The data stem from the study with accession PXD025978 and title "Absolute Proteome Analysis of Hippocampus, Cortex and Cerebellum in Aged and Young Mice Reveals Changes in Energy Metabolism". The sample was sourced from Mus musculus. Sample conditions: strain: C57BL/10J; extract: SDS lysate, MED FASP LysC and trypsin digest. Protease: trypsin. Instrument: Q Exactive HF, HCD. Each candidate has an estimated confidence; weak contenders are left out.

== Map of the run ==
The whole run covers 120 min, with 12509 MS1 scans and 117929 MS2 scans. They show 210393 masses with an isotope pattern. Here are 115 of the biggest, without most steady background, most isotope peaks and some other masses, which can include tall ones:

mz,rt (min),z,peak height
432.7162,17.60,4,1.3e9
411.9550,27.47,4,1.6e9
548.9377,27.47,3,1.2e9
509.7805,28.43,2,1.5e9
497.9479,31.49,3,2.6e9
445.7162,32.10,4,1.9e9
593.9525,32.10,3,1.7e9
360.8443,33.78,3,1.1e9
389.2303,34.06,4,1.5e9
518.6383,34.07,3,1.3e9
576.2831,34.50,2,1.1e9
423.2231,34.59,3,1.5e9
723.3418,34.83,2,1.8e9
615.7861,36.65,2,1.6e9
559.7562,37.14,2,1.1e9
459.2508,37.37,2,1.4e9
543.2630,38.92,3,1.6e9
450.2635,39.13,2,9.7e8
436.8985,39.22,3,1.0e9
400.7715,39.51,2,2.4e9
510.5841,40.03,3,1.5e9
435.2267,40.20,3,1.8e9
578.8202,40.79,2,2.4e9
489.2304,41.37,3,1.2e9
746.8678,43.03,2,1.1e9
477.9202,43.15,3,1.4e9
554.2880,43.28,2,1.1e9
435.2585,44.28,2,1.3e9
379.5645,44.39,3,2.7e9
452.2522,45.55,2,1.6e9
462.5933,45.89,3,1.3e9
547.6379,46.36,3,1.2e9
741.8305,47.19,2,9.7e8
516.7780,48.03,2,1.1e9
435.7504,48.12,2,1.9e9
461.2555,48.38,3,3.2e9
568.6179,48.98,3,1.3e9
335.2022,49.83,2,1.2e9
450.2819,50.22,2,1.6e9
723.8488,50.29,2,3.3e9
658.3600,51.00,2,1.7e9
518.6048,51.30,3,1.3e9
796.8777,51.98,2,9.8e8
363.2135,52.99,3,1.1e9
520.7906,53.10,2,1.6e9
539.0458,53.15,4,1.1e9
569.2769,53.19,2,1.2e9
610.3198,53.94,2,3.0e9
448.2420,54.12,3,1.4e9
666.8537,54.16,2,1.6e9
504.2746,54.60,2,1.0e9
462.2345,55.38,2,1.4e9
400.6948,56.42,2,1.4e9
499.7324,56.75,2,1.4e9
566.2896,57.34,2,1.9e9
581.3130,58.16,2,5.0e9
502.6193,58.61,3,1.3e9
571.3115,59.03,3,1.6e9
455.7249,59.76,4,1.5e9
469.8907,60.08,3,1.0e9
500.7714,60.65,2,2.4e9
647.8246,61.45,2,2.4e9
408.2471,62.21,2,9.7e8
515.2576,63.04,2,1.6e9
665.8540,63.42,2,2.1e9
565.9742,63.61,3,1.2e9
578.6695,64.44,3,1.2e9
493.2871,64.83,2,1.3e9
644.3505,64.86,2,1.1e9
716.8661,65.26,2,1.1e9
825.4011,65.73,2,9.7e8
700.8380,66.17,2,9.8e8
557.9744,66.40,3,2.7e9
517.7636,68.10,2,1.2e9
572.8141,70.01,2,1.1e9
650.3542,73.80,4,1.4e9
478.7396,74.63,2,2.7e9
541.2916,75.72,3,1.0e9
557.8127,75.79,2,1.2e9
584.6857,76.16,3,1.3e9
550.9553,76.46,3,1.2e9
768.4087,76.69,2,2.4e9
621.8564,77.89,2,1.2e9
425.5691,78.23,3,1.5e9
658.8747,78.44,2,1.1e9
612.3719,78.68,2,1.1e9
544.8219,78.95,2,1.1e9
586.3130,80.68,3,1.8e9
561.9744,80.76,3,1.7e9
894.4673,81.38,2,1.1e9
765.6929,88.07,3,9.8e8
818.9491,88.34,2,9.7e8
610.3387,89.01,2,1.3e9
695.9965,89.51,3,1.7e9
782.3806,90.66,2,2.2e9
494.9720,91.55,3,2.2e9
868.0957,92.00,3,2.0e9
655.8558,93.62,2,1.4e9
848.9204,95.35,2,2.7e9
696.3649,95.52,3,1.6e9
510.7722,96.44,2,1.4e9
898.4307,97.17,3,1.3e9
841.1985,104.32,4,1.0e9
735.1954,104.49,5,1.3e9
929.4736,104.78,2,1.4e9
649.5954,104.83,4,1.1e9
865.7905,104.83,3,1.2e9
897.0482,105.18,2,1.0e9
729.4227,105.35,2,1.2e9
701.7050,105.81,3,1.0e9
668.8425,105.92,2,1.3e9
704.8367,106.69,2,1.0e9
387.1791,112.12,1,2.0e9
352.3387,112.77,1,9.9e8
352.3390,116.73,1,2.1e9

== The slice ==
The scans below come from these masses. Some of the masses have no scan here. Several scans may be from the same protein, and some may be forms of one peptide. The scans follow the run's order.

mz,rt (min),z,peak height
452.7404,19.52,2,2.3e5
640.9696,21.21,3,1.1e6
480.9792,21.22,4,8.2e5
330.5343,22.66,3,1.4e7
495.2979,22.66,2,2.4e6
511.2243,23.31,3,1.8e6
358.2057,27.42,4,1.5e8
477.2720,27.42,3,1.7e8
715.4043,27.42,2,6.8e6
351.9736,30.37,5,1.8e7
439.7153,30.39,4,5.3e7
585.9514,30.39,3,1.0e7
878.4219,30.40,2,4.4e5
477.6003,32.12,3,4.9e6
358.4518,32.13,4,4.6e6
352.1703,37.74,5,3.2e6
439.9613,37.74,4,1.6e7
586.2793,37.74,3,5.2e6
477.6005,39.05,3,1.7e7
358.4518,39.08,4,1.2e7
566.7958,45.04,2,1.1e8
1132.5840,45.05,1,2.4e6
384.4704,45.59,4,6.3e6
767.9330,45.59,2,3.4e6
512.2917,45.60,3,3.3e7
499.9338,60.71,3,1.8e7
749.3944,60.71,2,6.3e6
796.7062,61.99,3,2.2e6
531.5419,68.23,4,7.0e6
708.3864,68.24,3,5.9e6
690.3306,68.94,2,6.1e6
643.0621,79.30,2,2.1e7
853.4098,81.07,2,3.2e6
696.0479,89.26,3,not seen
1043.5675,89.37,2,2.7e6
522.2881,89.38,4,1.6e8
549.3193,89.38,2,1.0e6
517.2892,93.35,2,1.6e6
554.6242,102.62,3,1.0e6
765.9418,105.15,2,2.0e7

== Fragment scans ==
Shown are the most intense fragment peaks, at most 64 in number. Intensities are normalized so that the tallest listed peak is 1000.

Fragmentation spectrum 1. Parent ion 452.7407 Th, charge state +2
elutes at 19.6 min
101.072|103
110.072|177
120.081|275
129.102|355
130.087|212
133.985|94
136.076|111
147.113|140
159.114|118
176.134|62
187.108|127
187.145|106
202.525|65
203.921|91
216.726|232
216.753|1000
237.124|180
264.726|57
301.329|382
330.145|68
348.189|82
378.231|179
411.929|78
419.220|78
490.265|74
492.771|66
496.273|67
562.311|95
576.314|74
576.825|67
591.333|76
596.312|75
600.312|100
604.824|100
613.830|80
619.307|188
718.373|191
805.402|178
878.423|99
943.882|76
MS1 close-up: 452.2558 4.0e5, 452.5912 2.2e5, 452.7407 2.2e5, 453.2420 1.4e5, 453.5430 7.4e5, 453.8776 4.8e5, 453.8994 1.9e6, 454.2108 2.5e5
Likeliest peptide: VSVEAASGGK
Certainty: confident
Protein: Dihydrolipoyl dehydrogenase, mitochondrial (Dld, O08749)
What each peak is:
ion	m/z
y1-H2O+	129.102
y1-NH3+	130.087
y1+	147.113
a2+	159.114
b2+	187.108
y6-NH3++	237.124
y4+	348.189
y5+	419.220
y6+	490.265
y7+	619.307
y8+	718.373
y9+	805.402

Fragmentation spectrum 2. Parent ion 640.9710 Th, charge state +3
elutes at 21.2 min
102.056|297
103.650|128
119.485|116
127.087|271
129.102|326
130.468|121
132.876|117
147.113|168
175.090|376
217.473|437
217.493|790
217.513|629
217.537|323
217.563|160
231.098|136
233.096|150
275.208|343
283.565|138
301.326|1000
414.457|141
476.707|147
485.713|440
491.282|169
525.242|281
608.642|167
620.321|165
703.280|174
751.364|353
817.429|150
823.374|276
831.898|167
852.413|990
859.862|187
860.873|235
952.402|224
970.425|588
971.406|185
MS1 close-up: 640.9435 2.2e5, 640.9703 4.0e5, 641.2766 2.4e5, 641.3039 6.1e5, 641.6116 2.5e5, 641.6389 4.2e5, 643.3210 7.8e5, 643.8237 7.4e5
Likeliest peptide: EEQRPSNEVTMETDKK
Certainty: confident
Protein: Protein FAM114A2 (Fam114a2, Q8VE88)
What each peak is:
ion	m/z
a1+	102.056
y1-H2O+	129.102
y1+	147.113
a2+	231.098
int TM	233.096
y2+	275.208
b8-H2O++	476.707
b8++	485.713
y4+	491.282
b4-H2O+	525.242
y5+	620.321
y6+	751.364
b7-H2O+	823.374
y7+	852.413
b8-H2O+	952.402
b8+	970.425

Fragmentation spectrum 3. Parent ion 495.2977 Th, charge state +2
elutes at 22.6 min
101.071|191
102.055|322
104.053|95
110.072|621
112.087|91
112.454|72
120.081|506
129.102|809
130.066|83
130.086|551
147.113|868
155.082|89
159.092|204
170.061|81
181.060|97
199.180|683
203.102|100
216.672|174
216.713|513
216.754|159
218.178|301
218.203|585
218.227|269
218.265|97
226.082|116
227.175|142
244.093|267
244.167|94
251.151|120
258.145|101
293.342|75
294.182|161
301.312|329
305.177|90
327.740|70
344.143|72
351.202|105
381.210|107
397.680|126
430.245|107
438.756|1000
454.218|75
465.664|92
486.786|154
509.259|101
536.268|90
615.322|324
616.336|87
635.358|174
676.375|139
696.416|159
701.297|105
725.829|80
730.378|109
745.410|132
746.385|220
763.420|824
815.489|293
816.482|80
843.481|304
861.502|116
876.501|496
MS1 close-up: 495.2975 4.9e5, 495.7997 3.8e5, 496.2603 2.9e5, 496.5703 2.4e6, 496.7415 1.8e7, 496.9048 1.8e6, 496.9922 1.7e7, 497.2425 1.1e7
Likeliest peptide: ILQRQGFK
Certainty: confident
Protein: Dihydrolipoyl dehydrogenase, mitochondrial (Dld, O08749)
What each peak is:
ion	m/z
imm Q	101.071
imm R-NH3	112.087
imm F	120.081
y1-H2O+	129.102
y1-NH3+	130.086
y1+	147.113
a2+	199.180
b2+	227.175
y2+	294.182
y3+	351.202
y7-NH3++	430.245
y7++	438.756
precursor-NH3++	486.786
y5+	635.358
b6+	696.416
y6-NH3+	746.385
y6+	763.420
a7+	815.489
b7+	843.481
y7+	876.501

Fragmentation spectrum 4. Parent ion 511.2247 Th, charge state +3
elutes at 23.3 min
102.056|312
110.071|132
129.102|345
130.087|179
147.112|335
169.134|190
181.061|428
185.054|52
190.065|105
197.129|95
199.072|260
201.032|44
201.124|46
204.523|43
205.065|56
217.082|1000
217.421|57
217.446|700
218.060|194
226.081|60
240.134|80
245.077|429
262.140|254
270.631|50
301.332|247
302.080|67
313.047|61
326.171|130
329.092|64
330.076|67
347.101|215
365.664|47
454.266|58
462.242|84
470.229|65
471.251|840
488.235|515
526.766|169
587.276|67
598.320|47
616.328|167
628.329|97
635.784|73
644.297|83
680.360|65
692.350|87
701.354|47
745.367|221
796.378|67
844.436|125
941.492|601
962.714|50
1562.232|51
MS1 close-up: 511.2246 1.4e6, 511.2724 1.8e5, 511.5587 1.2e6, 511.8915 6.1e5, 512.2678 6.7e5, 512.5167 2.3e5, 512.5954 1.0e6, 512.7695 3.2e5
Likeliest peptide: DENCEPVEKPEDK
Certainty: confident
Protein: Protein FAM114A2 (Fam114a2, Q8VE88)
What each peak is:
ion	m/z
imm E	102.056
y1-H2O+	129.102
y1-NH3+	130.087
y1+	147.112
int PV-CO	169.134
int NC-CO	190.065
int PV	197.129
a2+	217.082
int NC	218.060
b2+	245.077
y2+	262.140
int EPV	326.171
int ENC-H2O	329.092
int ENC	347.101
int PVEK	454.266
y8-H2O++	462.242
y8++	471.251
y4+	488.235
y9-H2O++	526.766
y10++	587.276
y5-H2O+	598.320
y5+	616.328
y11-NH3++	635.784
y11++	644.297
int PVEKPE	680.360
y6+	745.367
y7+	844.436
y8+	941.492

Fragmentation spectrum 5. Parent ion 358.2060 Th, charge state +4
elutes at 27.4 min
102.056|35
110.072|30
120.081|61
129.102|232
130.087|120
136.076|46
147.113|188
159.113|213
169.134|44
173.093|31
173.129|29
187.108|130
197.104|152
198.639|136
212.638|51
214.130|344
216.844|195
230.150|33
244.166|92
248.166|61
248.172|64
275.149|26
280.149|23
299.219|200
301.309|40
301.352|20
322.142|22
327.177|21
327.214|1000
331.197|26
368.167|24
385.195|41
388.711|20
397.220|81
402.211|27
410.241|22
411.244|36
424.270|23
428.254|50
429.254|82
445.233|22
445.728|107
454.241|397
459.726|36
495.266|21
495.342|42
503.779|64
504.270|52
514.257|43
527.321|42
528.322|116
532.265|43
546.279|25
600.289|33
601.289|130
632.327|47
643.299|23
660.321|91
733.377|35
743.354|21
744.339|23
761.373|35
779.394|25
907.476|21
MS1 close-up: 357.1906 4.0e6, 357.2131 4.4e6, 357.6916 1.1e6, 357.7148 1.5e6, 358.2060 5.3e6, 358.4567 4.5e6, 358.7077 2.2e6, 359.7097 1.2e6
Likeliest peptide: GRIPVNNRFQTK
Certainty: confident
Protein: Dihydrolipoyl dehydrogenase, mitochondrial (Dld, O08749)
What each peak is:
ion	m/z
imm F	120.081
y1-H2O+	129.102
y1-NH3+	130.087
y1+	147.113
b2-NH3+	197.104
b4++	212.638
b2+	214.130
y2-H2O+	230.150
a3+	299.219
b3+	327.214
int NNR	385.195
y6-NH3++	388.711
y6++	397.220
b4+	424.270
y7-H2O++	445.233
y7-NH3++	445.728
y7++	454.241
y8-NH3++	495.266
y8++	503.779
int NNRF	532.265
int NRFQ	546.279
y7+	907.476

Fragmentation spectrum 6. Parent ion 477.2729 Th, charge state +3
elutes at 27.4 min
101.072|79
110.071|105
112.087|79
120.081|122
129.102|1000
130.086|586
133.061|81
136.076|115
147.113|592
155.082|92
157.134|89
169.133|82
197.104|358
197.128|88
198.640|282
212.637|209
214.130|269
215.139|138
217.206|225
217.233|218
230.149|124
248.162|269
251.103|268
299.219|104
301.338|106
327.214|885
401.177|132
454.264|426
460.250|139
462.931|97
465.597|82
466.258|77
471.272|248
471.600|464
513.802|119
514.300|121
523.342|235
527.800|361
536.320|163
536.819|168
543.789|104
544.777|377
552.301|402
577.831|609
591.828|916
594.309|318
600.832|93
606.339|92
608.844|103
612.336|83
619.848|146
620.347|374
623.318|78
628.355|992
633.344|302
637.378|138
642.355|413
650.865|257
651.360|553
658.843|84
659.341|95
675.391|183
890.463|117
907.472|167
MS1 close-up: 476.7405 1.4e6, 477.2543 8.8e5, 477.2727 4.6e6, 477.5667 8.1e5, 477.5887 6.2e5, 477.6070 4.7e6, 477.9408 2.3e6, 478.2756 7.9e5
The same neutral mass as scan 5, in a different charge state and at about the same time. Shared peaks include that scan's b2+, b3+, b4++, y1+ and y7+.
Likeliest peptide: GRIPVNNRFQTK
Certainty: confident
Protein: Dihydrolipoyl dehydrogenase, mitochondrial (Dld, O08749)
What each peak is:
ion	m/z
imm Q	101.072
imm R-NH3	112.087
imm F	120.081
y1-H2O+	129.102
y1-NH3+	130.086
y1+	147.113
int PV-CO	169.133
b2-NH3+	197.104
int PV	197.128
b4++	212.637
b2+	214.130
y2-H2O+	230.149
y2+	248.162
a3+	299.219
b3+	327.214
b8++	454.264
precursor-H2O+++	471.272
precursor-NH3+++	471.600
b9++	527.800
y9-NH3++	543.789
y9++	552.301
b10++	591.828
y10++	608.844
b6-NH3+	620.347
b11-H2O++	633.344
b6+	637.378
b11++	642.355
y7+	907.472

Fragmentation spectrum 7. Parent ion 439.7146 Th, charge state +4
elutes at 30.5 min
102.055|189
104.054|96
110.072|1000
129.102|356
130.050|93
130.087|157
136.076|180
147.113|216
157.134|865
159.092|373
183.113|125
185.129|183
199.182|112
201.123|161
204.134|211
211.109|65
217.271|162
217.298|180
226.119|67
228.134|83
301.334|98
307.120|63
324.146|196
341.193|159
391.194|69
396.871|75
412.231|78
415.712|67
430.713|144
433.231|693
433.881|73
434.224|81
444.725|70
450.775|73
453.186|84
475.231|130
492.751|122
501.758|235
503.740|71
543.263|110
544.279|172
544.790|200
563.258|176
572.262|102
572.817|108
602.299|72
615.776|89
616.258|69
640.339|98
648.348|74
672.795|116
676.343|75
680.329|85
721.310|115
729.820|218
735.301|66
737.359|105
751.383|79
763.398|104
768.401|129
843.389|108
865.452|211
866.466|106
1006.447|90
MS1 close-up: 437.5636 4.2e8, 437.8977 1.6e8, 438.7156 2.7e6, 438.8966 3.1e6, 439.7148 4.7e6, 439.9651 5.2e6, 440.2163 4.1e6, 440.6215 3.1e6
Likeliest peptide: ALLNNSHYYHMAHGK
Certainty: confident
Protein: Dihydrolipoyl dehydrogenase, mitochondrial (Dld, O08749)
What each peak is:
ion	m/z
imm M	104.054
imm H	110.072
y1-H2O+	129.102
y1-NH3+	130.087
imm Y	136.076
y1+	147.113
a2+	157.134
b2+	185.129
y2+	204.134
int LN	228.134
y3+	341.193
y4+	412.231
int NNSH	453.186
y8++	503.740
y5+	543.263
y9++	572.262
y10++	615.776
y11++	672.795
y6+	680.329
y12-NH3++	721.310
y12++	729.820
y7+	843.389
y8+	1006.447

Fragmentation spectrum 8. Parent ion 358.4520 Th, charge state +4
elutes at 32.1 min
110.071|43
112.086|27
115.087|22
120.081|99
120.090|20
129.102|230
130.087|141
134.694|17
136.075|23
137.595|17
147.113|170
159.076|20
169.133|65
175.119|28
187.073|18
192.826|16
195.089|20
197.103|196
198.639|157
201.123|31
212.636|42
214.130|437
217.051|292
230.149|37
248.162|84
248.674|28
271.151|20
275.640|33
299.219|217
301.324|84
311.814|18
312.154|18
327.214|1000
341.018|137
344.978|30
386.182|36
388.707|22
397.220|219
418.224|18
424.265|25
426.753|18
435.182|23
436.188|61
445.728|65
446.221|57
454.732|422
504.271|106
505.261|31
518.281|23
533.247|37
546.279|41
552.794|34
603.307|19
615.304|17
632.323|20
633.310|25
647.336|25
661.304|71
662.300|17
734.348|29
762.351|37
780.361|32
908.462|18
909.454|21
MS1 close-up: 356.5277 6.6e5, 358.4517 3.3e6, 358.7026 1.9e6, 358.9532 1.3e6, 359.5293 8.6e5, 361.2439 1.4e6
Compared with scan 6, this peptide measures about 0.98 Da heavier. The peaks in common include scan 6's b2+, b3+, b4++, y1+ and y2+. Shifted by that mass, divided by the ion's charge: that scan's y7+ to 908.462, y9++ to 552.794.
Likeliest peptide: GRIPVN[+0.9840]NRFQTK
Certainty: probable
Also possible: GRIPVNN[+0.9840]RFQTK - unlikely
The site of the modification is ambiguous.
Protein: Dihydrolipoyl dehydrogenase, mitochondrial (Dld, O08749)
What each peak is for the first candidate:
ion	m/z
imm R-NH3	112.086
imm F	120.081
y1-H2O+	129.102
y1-NH3+	130.087
y1+	147.113
b2-NH3+	197.103
b4++	212.636
b2+	214.130
y2-H2O+	230.149
y2+	248.162
int NR	271.151
a3+	299.219
int PVN[+0.9840]	312.154
b3+	327.214
int N[+0.9840]NR	386.182
y6-NH3++	388.707
y6++	397.220
b4+	424.265
y7-H2O++	445.728
y7-NH3++	446.221
y7++	454.732
y8++	504.271
int N[+0.9840]NRF	533.247
int NRFQ	546.279
y9++	552.794
y7+	908.462

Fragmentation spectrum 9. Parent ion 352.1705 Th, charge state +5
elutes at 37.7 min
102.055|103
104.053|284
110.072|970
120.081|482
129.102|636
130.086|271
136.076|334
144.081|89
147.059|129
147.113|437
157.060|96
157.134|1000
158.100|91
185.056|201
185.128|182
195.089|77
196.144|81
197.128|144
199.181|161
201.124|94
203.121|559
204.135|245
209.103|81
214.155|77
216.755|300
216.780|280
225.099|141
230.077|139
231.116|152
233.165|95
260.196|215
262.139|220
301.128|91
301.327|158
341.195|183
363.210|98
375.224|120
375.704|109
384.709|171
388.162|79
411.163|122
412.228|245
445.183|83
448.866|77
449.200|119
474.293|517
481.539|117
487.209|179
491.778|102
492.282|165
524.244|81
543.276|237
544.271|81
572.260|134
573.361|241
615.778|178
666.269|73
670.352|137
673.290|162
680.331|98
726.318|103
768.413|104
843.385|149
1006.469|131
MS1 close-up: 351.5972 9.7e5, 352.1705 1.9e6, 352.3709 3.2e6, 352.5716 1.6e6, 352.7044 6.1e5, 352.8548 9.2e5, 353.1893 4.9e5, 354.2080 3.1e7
Compared with scan 7, this peptide measures about 0.99 Da heavier. Recurring here: scan 7's y3+, y4+, y5+, y6+, y7+, y8+, y9++ and y10++. Moved by the same mass, divided by the ion's charge: that scan's y11++ to 673.290.
Likeliest peptide: ALLNN[+0.9840]SHYYHMAHGK
Certainty: probable
Also possible: ALLN[+0.9840]NSHYYHMAHGK - unlikely
The site of the modification is ambiguous.
Protein: Dihydrolipoyl dehydrogenase, mitochondrial (Dld, O08749)
What each peak is for the first candidate:
ion	m/z
imm M	104.053
imm H	110.072
y1-H2O+	129.102
y1-NH3+	130.086
imm Y	136.076
y1+	147.113
a2+	157.134
b2+	185.128
int HG	195.089
y2+	204.135
int AH	209.103
int SH	225.099
int NN[+0.9840]	230.077
int HY	301.128
y3+	341.195
int SHY	388.162
y4+	412.228
b11+++	449.200
y12+++	487.209
y5+	543.276
y9++	572.260
y10++	615.778
y11++	673.290
y6+	680.331
y7+	843.385
y8+	1006.469

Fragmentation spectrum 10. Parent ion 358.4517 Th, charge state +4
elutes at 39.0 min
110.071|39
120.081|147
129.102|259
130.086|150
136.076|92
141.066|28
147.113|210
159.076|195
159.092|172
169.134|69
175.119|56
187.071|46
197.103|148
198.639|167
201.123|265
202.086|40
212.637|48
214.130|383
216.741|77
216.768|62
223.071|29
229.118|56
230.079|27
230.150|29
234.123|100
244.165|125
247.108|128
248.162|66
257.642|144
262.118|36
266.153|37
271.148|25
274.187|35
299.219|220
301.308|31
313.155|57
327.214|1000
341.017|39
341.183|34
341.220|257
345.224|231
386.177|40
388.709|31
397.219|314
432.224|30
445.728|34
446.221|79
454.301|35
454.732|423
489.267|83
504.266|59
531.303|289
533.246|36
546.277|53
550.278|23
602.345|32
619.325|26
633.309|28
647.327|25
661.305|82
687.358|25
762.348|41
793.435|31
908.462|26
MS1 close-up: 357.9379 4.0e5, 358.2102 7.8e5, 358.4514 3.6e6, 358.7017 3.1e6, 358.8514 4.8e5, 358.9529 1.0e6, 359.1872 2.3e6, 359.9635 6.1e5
The same precursor as scan 8, but 7 min later. Shared peaks include that scan's b3+, b4++, y1+, y2+, y6++, y7+, y7++ and y8++.
Likeliest peptide: GRIPVN[+0.9840]NRFQTK
Certainty: probable
Protein: Dihydrolipoyl dehydrogenase, mitochondrial (Dld, O08749)
What each peak is:
ion	m/z
imm F	120.081
y1-H2O+	129.102
y1-NH3+	130.086
y1+	147.113
b2-NH3+	197.103
b4++	212.637
b2+	214.130
int N[+0.9840]N	230.079
y2-H2O+	230.150
y2+	248.162
a3+	299.219
b3+	327.214
int N[+0.9840]NR	386.177
y6-NH3++	388.709
y6++	397.219
y7-H2O++	445.728
y7-NH3++	446.221
y7++	454.732
y8++	504.266
int N[+0.9840]NRF	533.246
int NRFQ	546.277
y6+	793.435
y7+	908.462

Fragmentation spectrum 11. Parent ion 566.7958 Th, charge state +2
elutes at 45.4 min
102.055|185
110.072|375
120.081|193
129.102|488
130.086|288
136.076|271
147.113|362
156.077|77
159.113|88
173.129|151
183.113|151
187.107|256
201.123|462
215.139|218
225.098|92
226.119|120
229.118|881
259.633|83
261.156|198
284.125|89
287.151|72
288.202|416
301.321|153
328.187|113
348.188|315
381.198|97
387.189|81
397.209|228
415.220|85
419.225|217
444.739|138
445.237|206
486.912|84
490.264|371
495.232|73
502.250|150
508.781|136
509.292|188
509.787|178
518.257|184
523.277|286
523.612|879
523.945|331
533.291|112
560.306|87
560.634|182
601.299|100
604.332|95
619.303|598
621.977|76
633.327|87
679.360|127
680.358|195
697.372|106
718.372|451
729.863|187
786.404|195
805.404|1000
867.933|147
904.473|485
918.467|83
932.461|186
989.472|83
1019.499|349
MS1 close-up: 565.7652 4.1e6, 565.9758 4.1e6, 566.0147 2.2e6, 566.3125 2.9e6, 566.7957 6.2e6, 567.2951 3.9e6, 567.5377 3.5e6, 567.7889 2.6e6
Against scan 1, the neutral mass is about 228.11 Da heavier. The peaks in common include scan 1's y1+, y4+, y5+, y6+, y7+, y8+ and y9+. Moved by the same mass: that scan's b2+ to 415.220 (b4+ here).
Likeliest peptide: IDVSVEAASGGK
Certainty: confident
Protein: Dihydrolipoyl dehydrogenase, mitochondrial (Dld, O08749)
What each peak is:
ion	m/z
imm E	102.055
y1-H2O+	129.102
y1-NH3+	130.086
y1+	147.113
y2-NH3+	187.107
a2+	201.123
b2+	229.118
y3+	261.156
b3+	328.187
y4+	348.188
int SVEA	387.189
b4-H2O+	397.209
b4+	415.220
y5+	419.225
y6+	490.264
y7-H2O+	601.299
y7+	619.303
y8+	718.372
y9+	805.404
y10+	904.473
y11+	1019.499

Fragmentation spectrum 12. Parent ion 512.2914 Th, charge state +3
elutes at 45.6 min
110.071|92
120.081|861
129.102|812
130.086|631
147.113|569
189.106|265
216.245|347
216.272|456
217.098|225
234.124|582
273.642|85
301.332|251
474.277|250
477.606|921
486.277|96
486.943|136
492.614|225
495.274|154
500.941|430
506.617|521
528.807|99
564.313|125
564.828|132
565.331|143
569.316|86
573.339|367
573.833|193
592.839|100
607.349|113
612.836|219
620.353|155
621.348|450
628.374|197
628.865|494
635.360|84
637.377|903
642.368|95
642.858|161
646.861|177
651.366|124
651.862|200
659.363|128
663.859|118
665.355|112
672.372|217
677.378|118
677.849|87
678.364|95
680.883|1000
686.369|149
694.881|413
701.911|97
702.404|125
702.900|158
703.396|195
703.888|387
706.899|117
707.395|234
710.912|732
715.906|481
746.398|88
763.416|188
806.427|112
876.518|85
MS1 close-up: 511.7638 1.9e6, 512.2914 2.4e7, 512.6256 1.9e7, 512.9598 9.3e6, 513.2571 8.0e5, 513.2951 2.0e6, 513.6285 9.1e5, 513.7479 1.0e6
Relative to scan 3, this peptide measures about 545.27 Da heavier. Recurring here: scan 3's y1+, y5+ and y6+.
Likeliest peptide: NFQRILQRQGFK
Certainty: confident
Protein: Dihydrolipoyl dehydrogenase, mitochondrial (Dld, O08749)
What each peak is:
ion	m/z
imm F	120.081
y1-H2O+	129.102
y1-NH3+	130.086
y1+	147.113
a2+	234.124
b4++	273.642
y11+++	474.277
precursor-NH3+++	506.617
b8++	528.807
b9++	592.839
b10-NH3++	612.836
b10++	621.348
y10-NH3++	628.865
y5+	635.360
y10++	637.377
b5+	659.363
b11-NH3++	686.369
b11++	694.881
y11-NH3++	702.404
y11-NH3++ 13C	702.900
y11-NH3++ 13C2	703.396
y11++	710.912
y6-NH3+	746.398
y6+	763.416

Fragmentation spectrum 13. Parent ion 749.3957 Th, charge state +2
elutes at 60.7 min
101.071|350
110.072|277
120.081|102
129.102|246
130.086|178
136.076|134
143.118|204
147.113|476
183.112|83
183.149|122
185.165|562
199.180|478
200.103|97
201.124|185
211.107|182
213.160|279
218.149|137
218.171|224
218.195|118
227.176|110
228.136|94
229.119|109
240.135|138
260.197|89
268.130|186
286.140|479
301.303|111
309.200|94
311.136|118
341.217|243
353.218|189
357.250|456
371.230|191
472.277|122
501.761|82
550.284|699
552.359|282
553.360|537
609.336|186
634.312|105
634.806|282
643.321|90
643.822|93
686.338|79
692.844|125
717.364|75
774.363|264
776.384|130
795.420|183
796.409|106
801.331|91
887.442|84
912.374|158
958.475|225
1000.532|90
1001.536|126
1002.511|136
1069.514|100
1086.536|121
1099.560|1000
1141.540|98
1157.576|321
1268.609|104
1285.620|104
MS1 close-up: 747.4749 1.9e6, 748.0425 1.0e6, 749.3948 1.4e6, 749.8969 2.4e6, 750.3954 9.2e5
Likeliest peptide: LVQAQYWHDPIK
Certainty: confident
Protein: Palmitoyl-protein thioesterase 1 (Ppt1, O88531)
What each peak is:
ion	m/z
imm Q	101.071
imm H	110.072
y1-H2O+	129.102
y1-NH3+	130.086
imm Y	136.076
y1+	147.113
a2+	185.165
b2+	213.160
y2+	260.197
b3+	341.217
y3+	357.250
y4+	472.277
y5+	609.336
y10-H2O++	634.312
y10-NH3++	634.806
y10++	643.321
y10++ 13C	643.822
y11++	692.844
y6+	795.420
y7+	958.475
y8-NH3+	1069.514
y8+	1086.536
b9+	1141.540
y9+	1157.576
y10-NH3+	1268.609
y10+	1285.620

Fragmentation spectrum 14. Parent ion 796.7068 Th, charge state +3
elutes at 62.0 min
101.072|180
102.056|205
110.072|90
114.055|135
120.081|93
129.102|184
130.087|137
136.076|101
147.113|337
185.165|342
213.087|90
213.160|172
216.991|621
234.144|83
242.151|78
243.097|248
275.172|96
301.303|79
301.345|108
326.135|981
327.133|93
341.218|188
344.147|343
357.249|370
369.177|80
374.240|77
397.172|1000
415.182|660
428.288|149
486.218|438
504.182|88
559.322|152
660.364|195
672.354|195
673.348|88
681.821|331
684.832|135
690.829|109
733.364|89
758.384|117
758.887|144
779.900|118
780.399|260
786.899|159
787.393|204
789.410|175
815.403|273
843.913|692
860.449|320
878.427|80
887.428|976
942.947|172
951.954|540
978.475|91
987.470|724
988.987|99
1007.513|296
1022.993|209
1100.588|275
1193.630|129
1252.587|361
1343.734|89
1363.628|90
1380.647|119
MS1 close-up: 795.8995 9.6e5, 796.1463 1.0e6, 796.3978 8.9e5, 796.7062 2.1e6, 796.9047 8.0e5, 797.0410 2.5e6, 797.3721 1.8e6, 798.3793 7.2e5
Likeliest peptide: [+42.0106]-AETAAESGGGGDSGVGACERGVAPIK
Certainty: confident
Protein: tRNA-dihydrouridine(47) synthase [NAD(P)(+)] (Dus3l, A0A0R4IZY9)
What each peak is:
ion	m/z
imm E	102.056
b1+	114.055
y1-H2O+	129.102
y1-NH3+	130.087
y1+	147.113
b2+	243.097
b3-H2O+	326.135
b3+	344.147
y3+	357.249
b4-H2O+	397.172
b4+	415.182
y4+	428.288
b5+	486.218
y14++	672.354
y16++	758.384
y16++ 13C	758.887
y17++	786.899
y18++	815.403
y19++	843.913
y20-H2O++	878.427
y20++	887.428
y21-H2O++	942.947
y21++	951.954
y22-H2O++	978.475
y22++	987.470
y23++	1022.993
y11+	1100.588

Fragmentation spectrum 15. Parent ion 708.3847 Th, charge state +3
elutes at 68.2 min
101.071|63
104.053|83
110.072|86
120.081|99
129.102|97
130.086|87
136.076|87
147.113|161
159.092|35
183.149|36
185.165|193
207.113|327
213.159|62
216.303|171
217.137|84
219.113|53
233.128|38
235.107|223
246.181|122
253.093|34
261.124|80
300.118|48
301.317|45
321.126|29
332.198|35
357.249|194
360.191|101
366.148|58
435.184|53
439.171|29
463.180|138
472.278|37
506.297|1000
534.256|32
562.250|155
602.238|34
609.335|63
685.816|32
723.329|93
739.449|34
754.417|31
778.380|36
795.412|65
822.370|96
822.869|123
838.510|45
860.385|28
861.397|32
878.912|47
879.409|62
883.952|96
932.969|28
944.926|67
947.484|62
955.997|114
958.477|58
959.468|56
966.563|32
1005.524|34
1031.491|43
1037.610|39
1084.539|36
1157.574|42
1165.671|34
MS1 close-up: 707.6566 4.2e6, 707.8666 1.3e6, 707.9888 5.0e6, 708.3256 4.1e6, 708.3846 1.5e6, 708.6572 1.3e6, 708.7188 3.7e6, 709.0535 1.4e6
Compared with scan 13, the neutral mass is about 625.36 Da heavier. Shared peaks include that scan's b2+, y1+, y3+, y4+, y5+, y6+, y7+ and y9+. Moved by the same mass, divided by the ion's charge: that scan's b3+ to 966.563 (b8+ here), y10++ to 955.997 (y15++ here), y11++ to 1005.524 (y16++ here).
Likeliest peptide: LVQERLVQAQYWHDPIK
Certainty: confident
Protein: Palmitoyl-protein thioesterase 1 (Ppt1, O88531)
What each peak is:
ion	m/z
imm Q	101.071
imm H	110.072
y1-H2O+	129.102
y1-NH3+	130.086
imm Y	136.076
y1+	147.113
imm W	159.092
a2+	185.165
b2+	213.159
y3+	357.249
int WHD	439.171
y4+	472.278
int YWHD	602.238
y5+	609.335
b6+	739.449
y6-NH3+	778.380
y6+	795.412
b7+	838.510
b14++	883.952
y15-NH3++	947.484
y15++	955.997
y7+	958.477
b8+	966.563
y16++	1005.524
b9+	1037.610
y9+	1157.574
b10+	1165.671

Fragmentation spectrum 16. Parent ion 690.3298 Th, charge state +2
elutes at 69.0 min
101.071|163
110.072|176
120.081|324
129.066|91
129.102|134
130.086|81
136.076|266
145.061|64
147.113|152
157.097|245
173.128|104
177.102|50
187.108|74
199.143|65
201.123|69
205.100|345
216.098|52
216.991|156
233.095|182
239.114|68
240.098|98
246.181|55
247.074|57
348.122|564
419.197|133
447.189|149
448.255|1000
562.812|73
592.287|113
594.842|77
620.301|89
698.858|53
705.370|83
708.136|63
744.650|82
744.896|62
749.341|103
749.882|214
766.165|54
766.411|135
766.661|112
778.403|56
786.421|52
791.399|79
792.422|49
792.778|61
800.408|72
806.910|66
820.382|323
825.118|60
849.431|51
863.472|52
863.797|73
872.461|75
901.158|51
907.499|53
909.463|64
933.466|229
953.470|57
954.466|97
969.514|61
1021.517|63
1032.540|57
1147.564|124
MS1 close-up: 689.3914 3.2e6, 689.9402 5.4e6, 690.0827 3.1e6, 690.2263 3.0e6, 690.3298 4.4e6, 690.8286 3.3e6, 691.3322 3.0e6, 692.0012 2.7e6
Likeliest peptide: TMDVIAEGDPGFK
Certainty: confident
Protein: Protein FAM114A2 (Fam114a2, Q8VE88)
What each peak is:
ion	m/z
imm F	120.081
y1-H2O+	129.102
y1-NH3+	130.086
y1+	147.113
a2+	205.100
b2+	233.095
int MD	247.074
b3+	348.122
a4+	419.197
b4+	447.189
y4+	448.255
y6+	620.301
y7+	749.341
y8+	820.382
y9+	933.466
y10+	1032.540
y11+	1147.564

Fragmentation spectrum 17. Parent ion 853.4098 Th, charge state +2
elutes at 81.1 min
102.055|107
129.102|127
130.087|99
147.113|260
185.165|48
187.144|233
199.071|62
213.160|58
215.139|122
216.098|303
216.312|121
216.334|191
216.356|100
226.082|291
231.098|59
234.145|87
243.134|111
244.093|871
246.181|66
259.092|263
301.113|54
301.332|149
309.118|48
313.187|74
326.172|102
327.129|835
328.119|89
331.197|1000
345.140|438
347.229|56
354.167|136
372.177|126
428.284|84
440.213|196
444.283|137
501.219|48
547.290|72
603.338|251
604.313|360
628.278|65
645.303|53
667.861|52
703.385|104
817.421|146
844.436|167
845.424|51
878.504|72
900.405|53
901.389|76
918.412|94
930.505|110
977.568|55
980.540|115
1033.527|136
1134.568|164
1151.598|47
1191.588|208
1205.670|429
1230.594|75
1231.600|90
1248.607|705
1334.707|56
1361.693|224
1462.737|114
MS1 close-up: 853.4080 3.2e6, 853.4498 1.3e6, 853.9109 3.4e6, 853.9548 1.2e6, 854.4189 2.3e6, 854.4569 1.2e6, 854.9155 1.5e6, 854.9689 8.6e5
Likeliest peptide: NETLGGTCLNVGCIPSK
Certainty: probable
Protein: Dihydrolipoyl dehydrogenase, mitochondrial (Dld, O08749)
What each peak is:
ion	m/z
imm E	102.055
y1-H2O+	129.102
y1-NH3+	130.087
y1+	147.113
int TL-CO	187.144
int TL	215.139
a2+	216.098
b2-H2O+	226.082
int ET	231.098
y2+	234.145
b2+	244.093
y3-H2O+	313.187
b3-H2O+	327.129
y3+	331.197
b3+	345.140
b4-H2O+	440.213
y4+	444.283
y5+	547.290
y6+	604.313
y7+	703.385
y8+	817.421
y9+	930.505
y10+	1033.527
y11+	1134.568
y12+	1191.588
y13-H2O+	1230.594
y13-H2O+ 13C	1231.600
y13+	1248.607
y14+	1361.693
y15+	1462.737
Likely also present: EELEPMVFREVTVK, 2+, precursor 853.45. Ions: y2+ 246.181, b2+ 259.092, y3+ 347.229, b3+ 372.177, b4+ 501.219, y7+ 878.504, y10+ 1205.670, y11+ 1334.707

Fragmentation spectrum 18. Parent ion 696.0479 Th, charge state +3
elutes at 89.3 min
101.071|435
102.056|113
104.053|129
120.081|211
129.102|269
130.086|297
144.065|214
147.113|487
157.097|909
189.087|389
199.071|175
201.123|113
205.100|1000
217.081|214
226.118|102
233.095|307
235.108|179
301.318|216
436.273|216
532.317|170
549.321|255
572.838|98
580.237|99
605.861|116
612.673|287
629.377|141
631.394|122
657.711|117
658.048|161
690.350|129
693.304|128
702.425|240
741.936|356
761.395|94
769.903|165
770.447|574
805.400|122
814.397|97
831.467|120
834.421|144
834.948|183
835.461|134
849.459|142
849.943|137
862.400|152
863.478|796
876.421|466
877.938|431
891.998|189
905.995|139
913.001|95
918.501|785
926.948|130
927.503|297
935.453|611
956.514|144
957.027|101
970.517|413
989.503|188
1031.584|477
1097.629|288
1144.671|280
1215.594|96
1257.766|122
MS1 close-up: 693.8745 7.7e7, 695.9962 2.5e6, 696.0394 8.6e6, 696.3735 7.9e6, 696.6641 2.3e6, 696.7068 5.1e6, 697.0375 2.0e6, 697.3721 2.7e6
Likeliest peptide: DFASRGIEIPEVRLNLEK
Certainty: probable
Protein: Dihydrolipoyl dehydrogenase, mitochondrial (Dld, O08749)
What each peak is:
ion	m/z
imm E	102.056
imm F	120.081
y1-H2O+	129.102
y1-NH3+	130.086
y1+	147.113
a2+	235.108
y7++	436.273
y9++	549.321
y10++	605.861
y17+++	657.711
y17+++ 13C	658.048
b15++	849.459
b8+	876.421
b16++	905.995
b17++	970.517
b9+	989.503
y9+	1097.629
b11+	1215.594

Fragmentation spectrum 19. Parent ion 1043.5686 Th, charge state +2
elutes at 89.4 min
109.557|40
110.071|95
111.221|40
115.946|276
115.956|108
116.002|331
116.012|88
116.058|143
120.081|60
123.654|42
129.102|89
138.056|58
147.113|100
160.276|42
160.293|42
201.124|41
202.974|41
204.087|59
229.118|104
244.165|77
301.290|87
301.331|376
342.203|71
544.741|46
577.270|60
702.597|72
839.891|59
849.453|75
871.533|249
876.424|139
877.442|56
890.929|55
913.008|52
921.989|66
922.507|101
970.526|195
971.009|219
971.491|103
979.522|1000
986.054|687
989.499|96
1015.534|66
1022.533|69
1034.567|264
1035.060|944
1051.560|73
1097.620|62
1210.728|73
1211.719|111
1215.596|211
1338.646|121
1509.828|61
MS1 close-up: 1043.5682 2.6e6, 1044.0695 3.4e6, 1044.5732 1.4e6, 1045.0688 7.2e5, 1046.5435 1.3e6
The same neutral mass as scan 18, in a different charge state and at about the same time. Recurring here: that scan's b8+, b9+, b11+, b15++, b17++, y1+ and y9+.
Likeliest peptide: DFASRGIEIPEVRLNLEK
Certainty: probable
Protein: Dihydrolipoyl dehydrogenase, mitochondrial (Dld, O08749)
What each peak is:
ion	m/z
imm F	120.081
y1-H2O+	129.102
y1+	147.113
int EV-CO	201.124
int EV	229.118
b5+	577.270
b15++	849.453
y7+	871.533
b8+	876.424
b17++	970.526
b9-H2O+	971.491
y17++	986.054
b9+	989.499
precursor-H2O++	1034.567
precursor-NH3++	1035.060
y9+	1097.620
y10+	1210.728
b11+	1215.596

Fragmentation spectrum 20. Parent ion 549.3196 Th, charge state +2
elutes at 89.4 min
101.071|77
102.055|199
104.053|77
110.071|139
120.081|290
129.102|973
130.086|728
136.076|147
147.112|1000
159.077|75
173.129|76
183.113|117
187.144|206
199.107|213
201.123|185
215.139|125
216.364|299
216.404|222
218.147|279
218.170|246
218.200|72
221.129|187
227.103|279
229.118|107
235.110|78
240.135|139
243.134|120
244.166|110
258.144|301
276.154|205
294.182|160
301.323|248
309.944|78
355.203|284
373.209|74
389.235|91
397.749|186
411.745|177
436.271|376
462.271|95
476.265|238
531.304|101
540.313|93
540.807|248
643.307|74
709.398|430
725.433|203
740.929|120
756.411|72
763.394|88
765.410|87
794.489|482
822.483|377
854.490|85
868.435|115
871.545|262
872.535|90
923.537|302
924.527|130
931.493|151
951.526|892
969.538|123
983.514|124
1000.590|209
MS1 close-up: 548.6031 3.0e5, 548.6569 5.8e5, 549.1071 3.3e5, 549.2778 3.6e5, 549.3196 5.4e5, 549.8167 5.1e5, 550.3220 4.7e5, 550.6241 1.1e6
Relative to scan 18, the neutral mass is about 988.50 Da lighter. Shared peaks include scan 18's y1+ and y7++. Moved by the same mass, divided by the ion's charge: that scan's b11+ to 227.103 (b2+ here), b15++ to 355.203 (b6++ here), b16++ to 411.745 (b7++ here), b17++ to 476.265 (b8++ here).
Likeliest peptide: PEVRLNLEK
Certainty: confident
Protein: Dihydrolipoyl dehydrogenase, mitochondrial (Dld, O08749)
What each peak is:
ion	m/z
imm E	102.055
y1-H2O+	129.102
y1-NH3+	130.086
y1+	147.112
a2+	199.107
int EV-CO	201.123
int LE-CO	215.139
b2+	227.103
int EV	229.118
int LE	243.134
y2-H2O+	258.144
y2+	276.154
b6++	355.203
y3+	389.235
b7++	411.745
y7++	436.271
b8++	476.265
precursor-H2O++	540.313
precursor-NH3++	540.807
b6+	709.398
a7+	794.489
b7+	822.483
b8+	951.526

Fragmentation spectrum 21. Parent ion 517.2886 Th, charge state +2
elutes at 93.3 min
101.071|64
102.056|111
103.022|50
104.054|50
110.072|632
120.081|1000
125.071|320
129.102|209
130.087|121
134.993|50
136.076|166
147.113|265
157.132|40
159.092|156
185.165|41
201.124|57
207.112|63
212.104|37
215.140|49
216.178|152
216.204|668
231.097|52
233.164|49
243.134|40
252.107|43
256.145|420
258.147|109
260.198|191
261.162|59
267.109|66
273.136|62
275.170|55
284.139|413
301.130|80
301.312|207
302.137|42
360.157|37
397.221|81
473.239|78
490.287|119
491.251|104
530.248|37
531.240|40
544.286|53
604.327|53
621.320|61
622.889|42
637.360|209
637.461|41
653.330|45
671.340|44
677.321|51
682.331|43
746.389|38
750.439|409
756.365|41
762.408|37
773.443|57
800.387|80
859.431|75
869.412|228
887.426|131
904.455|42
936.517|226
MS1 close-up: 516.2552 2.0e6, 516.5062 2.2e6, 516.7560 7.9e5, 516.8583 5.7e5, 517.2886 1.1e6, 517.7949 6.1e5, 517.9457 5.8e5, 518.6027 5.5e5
Likeliest peptide: PWLFTEIK
Certainty: confident
Protein: tRNA-dihydrouridine(47) synthase [NAD(P)(+)] (Dus3l, A0A0R4IZY9)
What each peak is:
ion	m/z
imm E	102.056
imm F	120.081
y1-H2O+	129.102
y1-NH3+	130.087
y1+	147.113
imm W	159.092
int EI-CO	215.140
int TE	231.097
int EI	243.134
a2+	256.145
y2+	260.198
b2+	284.139
b3+	397.221
y4+	490.287
int LFTE	491.251
b4+	544.286
y5+	637.360
y6+	750.439
b6-H2O+	756.365
y7+	936.517

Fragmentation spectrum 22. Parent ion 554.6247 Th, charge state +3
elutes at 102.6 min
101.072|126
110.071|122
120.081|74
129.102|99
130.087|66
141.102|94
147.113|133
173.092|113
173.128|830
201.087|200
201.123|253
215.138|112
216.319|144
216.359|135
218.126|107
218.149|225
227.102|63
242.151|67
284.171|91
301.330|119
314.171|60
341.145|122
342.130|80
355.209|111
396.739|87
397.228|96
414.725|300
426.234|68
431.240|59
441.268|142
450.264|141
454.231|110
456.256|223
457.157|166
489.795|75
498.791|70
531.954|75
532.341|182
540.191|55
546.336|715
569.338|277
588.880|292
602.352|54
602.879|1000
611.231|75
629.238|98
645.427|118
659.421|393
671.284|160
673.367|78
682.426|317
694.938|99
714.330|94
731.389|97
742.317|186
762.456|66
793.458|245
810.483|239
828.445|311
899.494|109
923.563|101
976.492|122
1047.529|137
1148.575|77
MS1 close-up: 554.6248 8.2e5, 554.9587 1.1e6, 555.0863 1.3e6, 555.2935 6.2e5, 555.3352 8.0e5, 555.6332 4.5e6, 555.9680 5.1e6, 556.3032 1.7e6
Likeliest peptide: SLAELTACSIELFHK
Certainty: confident
Protein: Protein FAM114A2 (Fam114a2, Q8VE88)
What each peak is:
ion	m/z
imm H	110.071
imm F	120.081
y1-H2O+	129.102
y1-NH3+	130.087
y1+	147.113
a2+	173.128
b2+	201.123
y2+	284.171
y3+	431.240
y5+	673.367
y8+	976.492
y9+	1047.529
y10+	1148.575

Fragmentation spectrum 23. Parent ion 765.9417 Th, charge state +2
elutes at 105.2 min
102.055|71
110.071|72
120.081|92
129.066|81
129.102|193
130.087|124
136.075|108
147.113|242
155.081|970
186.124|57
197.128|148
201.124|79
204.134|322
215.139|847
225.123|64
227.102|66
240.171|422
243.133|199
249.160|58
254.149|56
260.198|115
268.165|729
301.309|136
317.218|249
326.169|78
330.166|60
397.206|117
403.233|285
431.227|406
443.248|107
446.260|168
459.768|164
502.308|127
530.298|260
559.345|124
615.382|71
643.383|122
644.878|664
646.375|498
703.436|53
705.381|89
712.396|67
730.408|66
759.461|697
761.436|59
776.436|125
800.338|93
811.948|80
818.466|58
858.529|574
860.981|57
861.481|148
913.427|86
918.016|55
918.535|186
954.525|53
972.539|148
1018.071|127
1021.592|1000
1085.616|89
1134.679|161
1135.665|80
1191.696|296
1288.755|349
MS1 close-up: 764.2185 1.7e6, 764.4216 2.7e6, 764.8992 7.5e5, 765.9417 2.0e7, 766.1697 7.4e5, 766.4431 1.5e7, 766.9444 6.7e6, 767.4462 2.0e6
Likeliest peptide: EIPGIYVLSLEIGK
Certainty: confident
Protein: Palmitoyl-protein thioesterase 1 (Ppt1, O88531)
What each peak is:
ion	m/z
a1+	102.055
y1-H2O+	129.102
y1-NH3+	130.087
imm Y	136.075
y1+	147.113
int PG	155.081
y2-H2O+	186.124
int LS	201.124
y2+	204.134
a2+	215.139
b2-H2O+	225.123
b2+	243.133
int IPG	268.165
y3+	317.218
int SLE	330.166
b4+	397.206
int PGIY	431.227
int LSLE	443.248
y4+	446.260
int PGIYV	530.298
y5+	559.345
int PGIYVL	643.383
y12++	644.878
y6+	646.375
y7+	759.461
y8+	858.529
b9-H2O+	954.525
b9+	972.539
y9+	1021.592
b10+	1085.616
y10+	1134.679
y11+	1191.696
y12+	1288.755

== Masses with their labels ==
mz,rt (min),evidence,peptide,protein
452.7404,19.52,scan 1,VSVEAASGGK,Dld
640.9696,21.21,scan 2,EEQRPSNEVTMETDKK,Fam114a2
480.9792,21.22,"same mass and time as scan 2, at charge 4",EEQRPSNEVTMETDKK,Fam114a2
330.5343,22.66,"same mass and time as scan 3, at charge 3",ILQRQGFK,Dld
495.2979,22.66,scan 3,ILQRQGFK,Dld
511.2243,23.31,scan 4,DENCEPVEKPEDK,Fam114a2
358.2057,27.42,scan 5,GRIPVNNRFQTK,Dld
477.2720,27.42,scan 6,GRIPVNNRFQTK,Dld
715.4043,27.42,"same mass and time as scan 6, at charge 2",GRIPVNNRFQTK,Dld
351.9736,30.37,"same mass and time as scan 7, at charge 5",ALLNNSHYYHMAHGK,Dld
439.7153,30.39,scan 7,ALLNNSHYYHMAHGK,Dld
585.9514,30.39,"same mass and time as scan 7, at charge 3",ALLNNSHYYHMAHGK,Dld
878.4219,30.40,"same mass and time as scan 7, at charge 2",ALLNNSHYYHMAHGK,Dld
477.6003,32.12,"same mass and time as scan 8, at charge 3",GRIPVN[+0.9840]NRFQTK (site uncertain),Dld
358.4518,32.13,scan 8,GRIPVN[+0.9840]NRFQTK (site uncertain),Dld
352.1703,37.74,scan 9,ALLNN[+0.9840]SHYYHMAHGK (site uncertain),Dld
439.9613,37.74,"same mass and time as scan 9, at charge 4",ALLNN[+0.9840]SHYYHMAHGK (site uncertain),Dld
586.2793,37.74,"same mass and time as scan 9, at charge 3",ALLNN[+0.9840]SHYYHMAHGK (site uncertain),Dld
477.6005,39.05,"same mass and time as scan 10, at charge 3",GRIPVN[+0.9840]NRFQTK,Dld
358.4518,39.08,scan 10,GRIPVN[+0.9840]NRFQTK,Dld
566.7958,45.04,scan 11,IDVSVEAASGGK,Dld
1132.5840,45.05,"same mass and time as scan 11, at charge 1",IDVSVEAASGGK,Dld
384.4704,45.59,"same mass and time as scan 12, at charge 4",NFQRILQRQGFK,Dld
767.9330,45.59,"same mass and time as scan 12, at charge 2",NFQRILQRQGFK,Dld
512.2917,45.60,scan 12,NFQRILQRQGFK,Dld
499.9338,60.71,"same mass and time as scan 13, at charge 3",LVQAQYWHDPIK,Ppt1
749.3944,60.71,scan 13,LVQAQYWHDPIK,Ppt1
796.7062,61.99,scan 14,[+42.0106]-AETAAESGGGGDSGVGACERGVAPIK,Dus3l
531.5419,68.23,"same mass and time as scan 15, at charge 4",LVQERLVQAQYWHDPIK,Ppt1
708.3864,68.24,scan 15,LVQERLVQAQYWHDPIK,Ppt1
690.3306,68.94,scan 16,TMDVIAEGDPGFK,Fam114a2
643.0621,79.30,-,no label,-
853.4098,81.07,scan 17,NETLGGTCLNVGCIPSK,Dld
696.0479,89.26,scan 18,DFASRGIEIPEVRLNLEK,Dld
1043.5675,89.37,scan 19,DFASRGIEIPEVRLNLEK,Dld
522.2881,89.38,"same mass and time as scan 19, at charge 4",DFASRGIEIPEVRLNLEK,Dld
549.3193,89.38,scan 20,PEVRLNLEK,Dld
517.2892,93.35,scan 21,PWLFTEIK,Dus3l
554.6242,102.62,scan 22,SLAELTACSIELFHK,Fam114a2
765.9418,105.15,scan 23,EIPGIYVLSLEIGK,Ppt1

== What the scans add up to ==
- Scans 1, 3, 5, 6, 7, 8, 9, 10, 11, 12, 17, 18, 19 and 20: 9 peptides of Dihydrolipoyl dehydrogenase, mitochondrial (Dld, O08749). These scans cover residues 73-122, 260-271, 289-300 and 335-346 of its 509 residues.
- Scans 2, 4, 16 and 22: 4 peptides of Protein FAM114A2 (Fam114a2, Q8VE88). These scans cover residues 21-33, 180-192, 215-230 and 377-391 of its 497 residues.
- Scans 13, 15 and 23: 3 peptides of Palmitoyl-protein thioesterase 1 (Ppt1, O88531). These scans cover residues 61-74 and 175-191 of its 306 residues.
- Scans 14 and 21: 2 peptides of tRNA-dihydrouridine(47) synthase [NAD(P)(+)] (Dus3l, A0A0R4IZY9). These scans cover residues 2-27 and 514-521 of its 637 residues.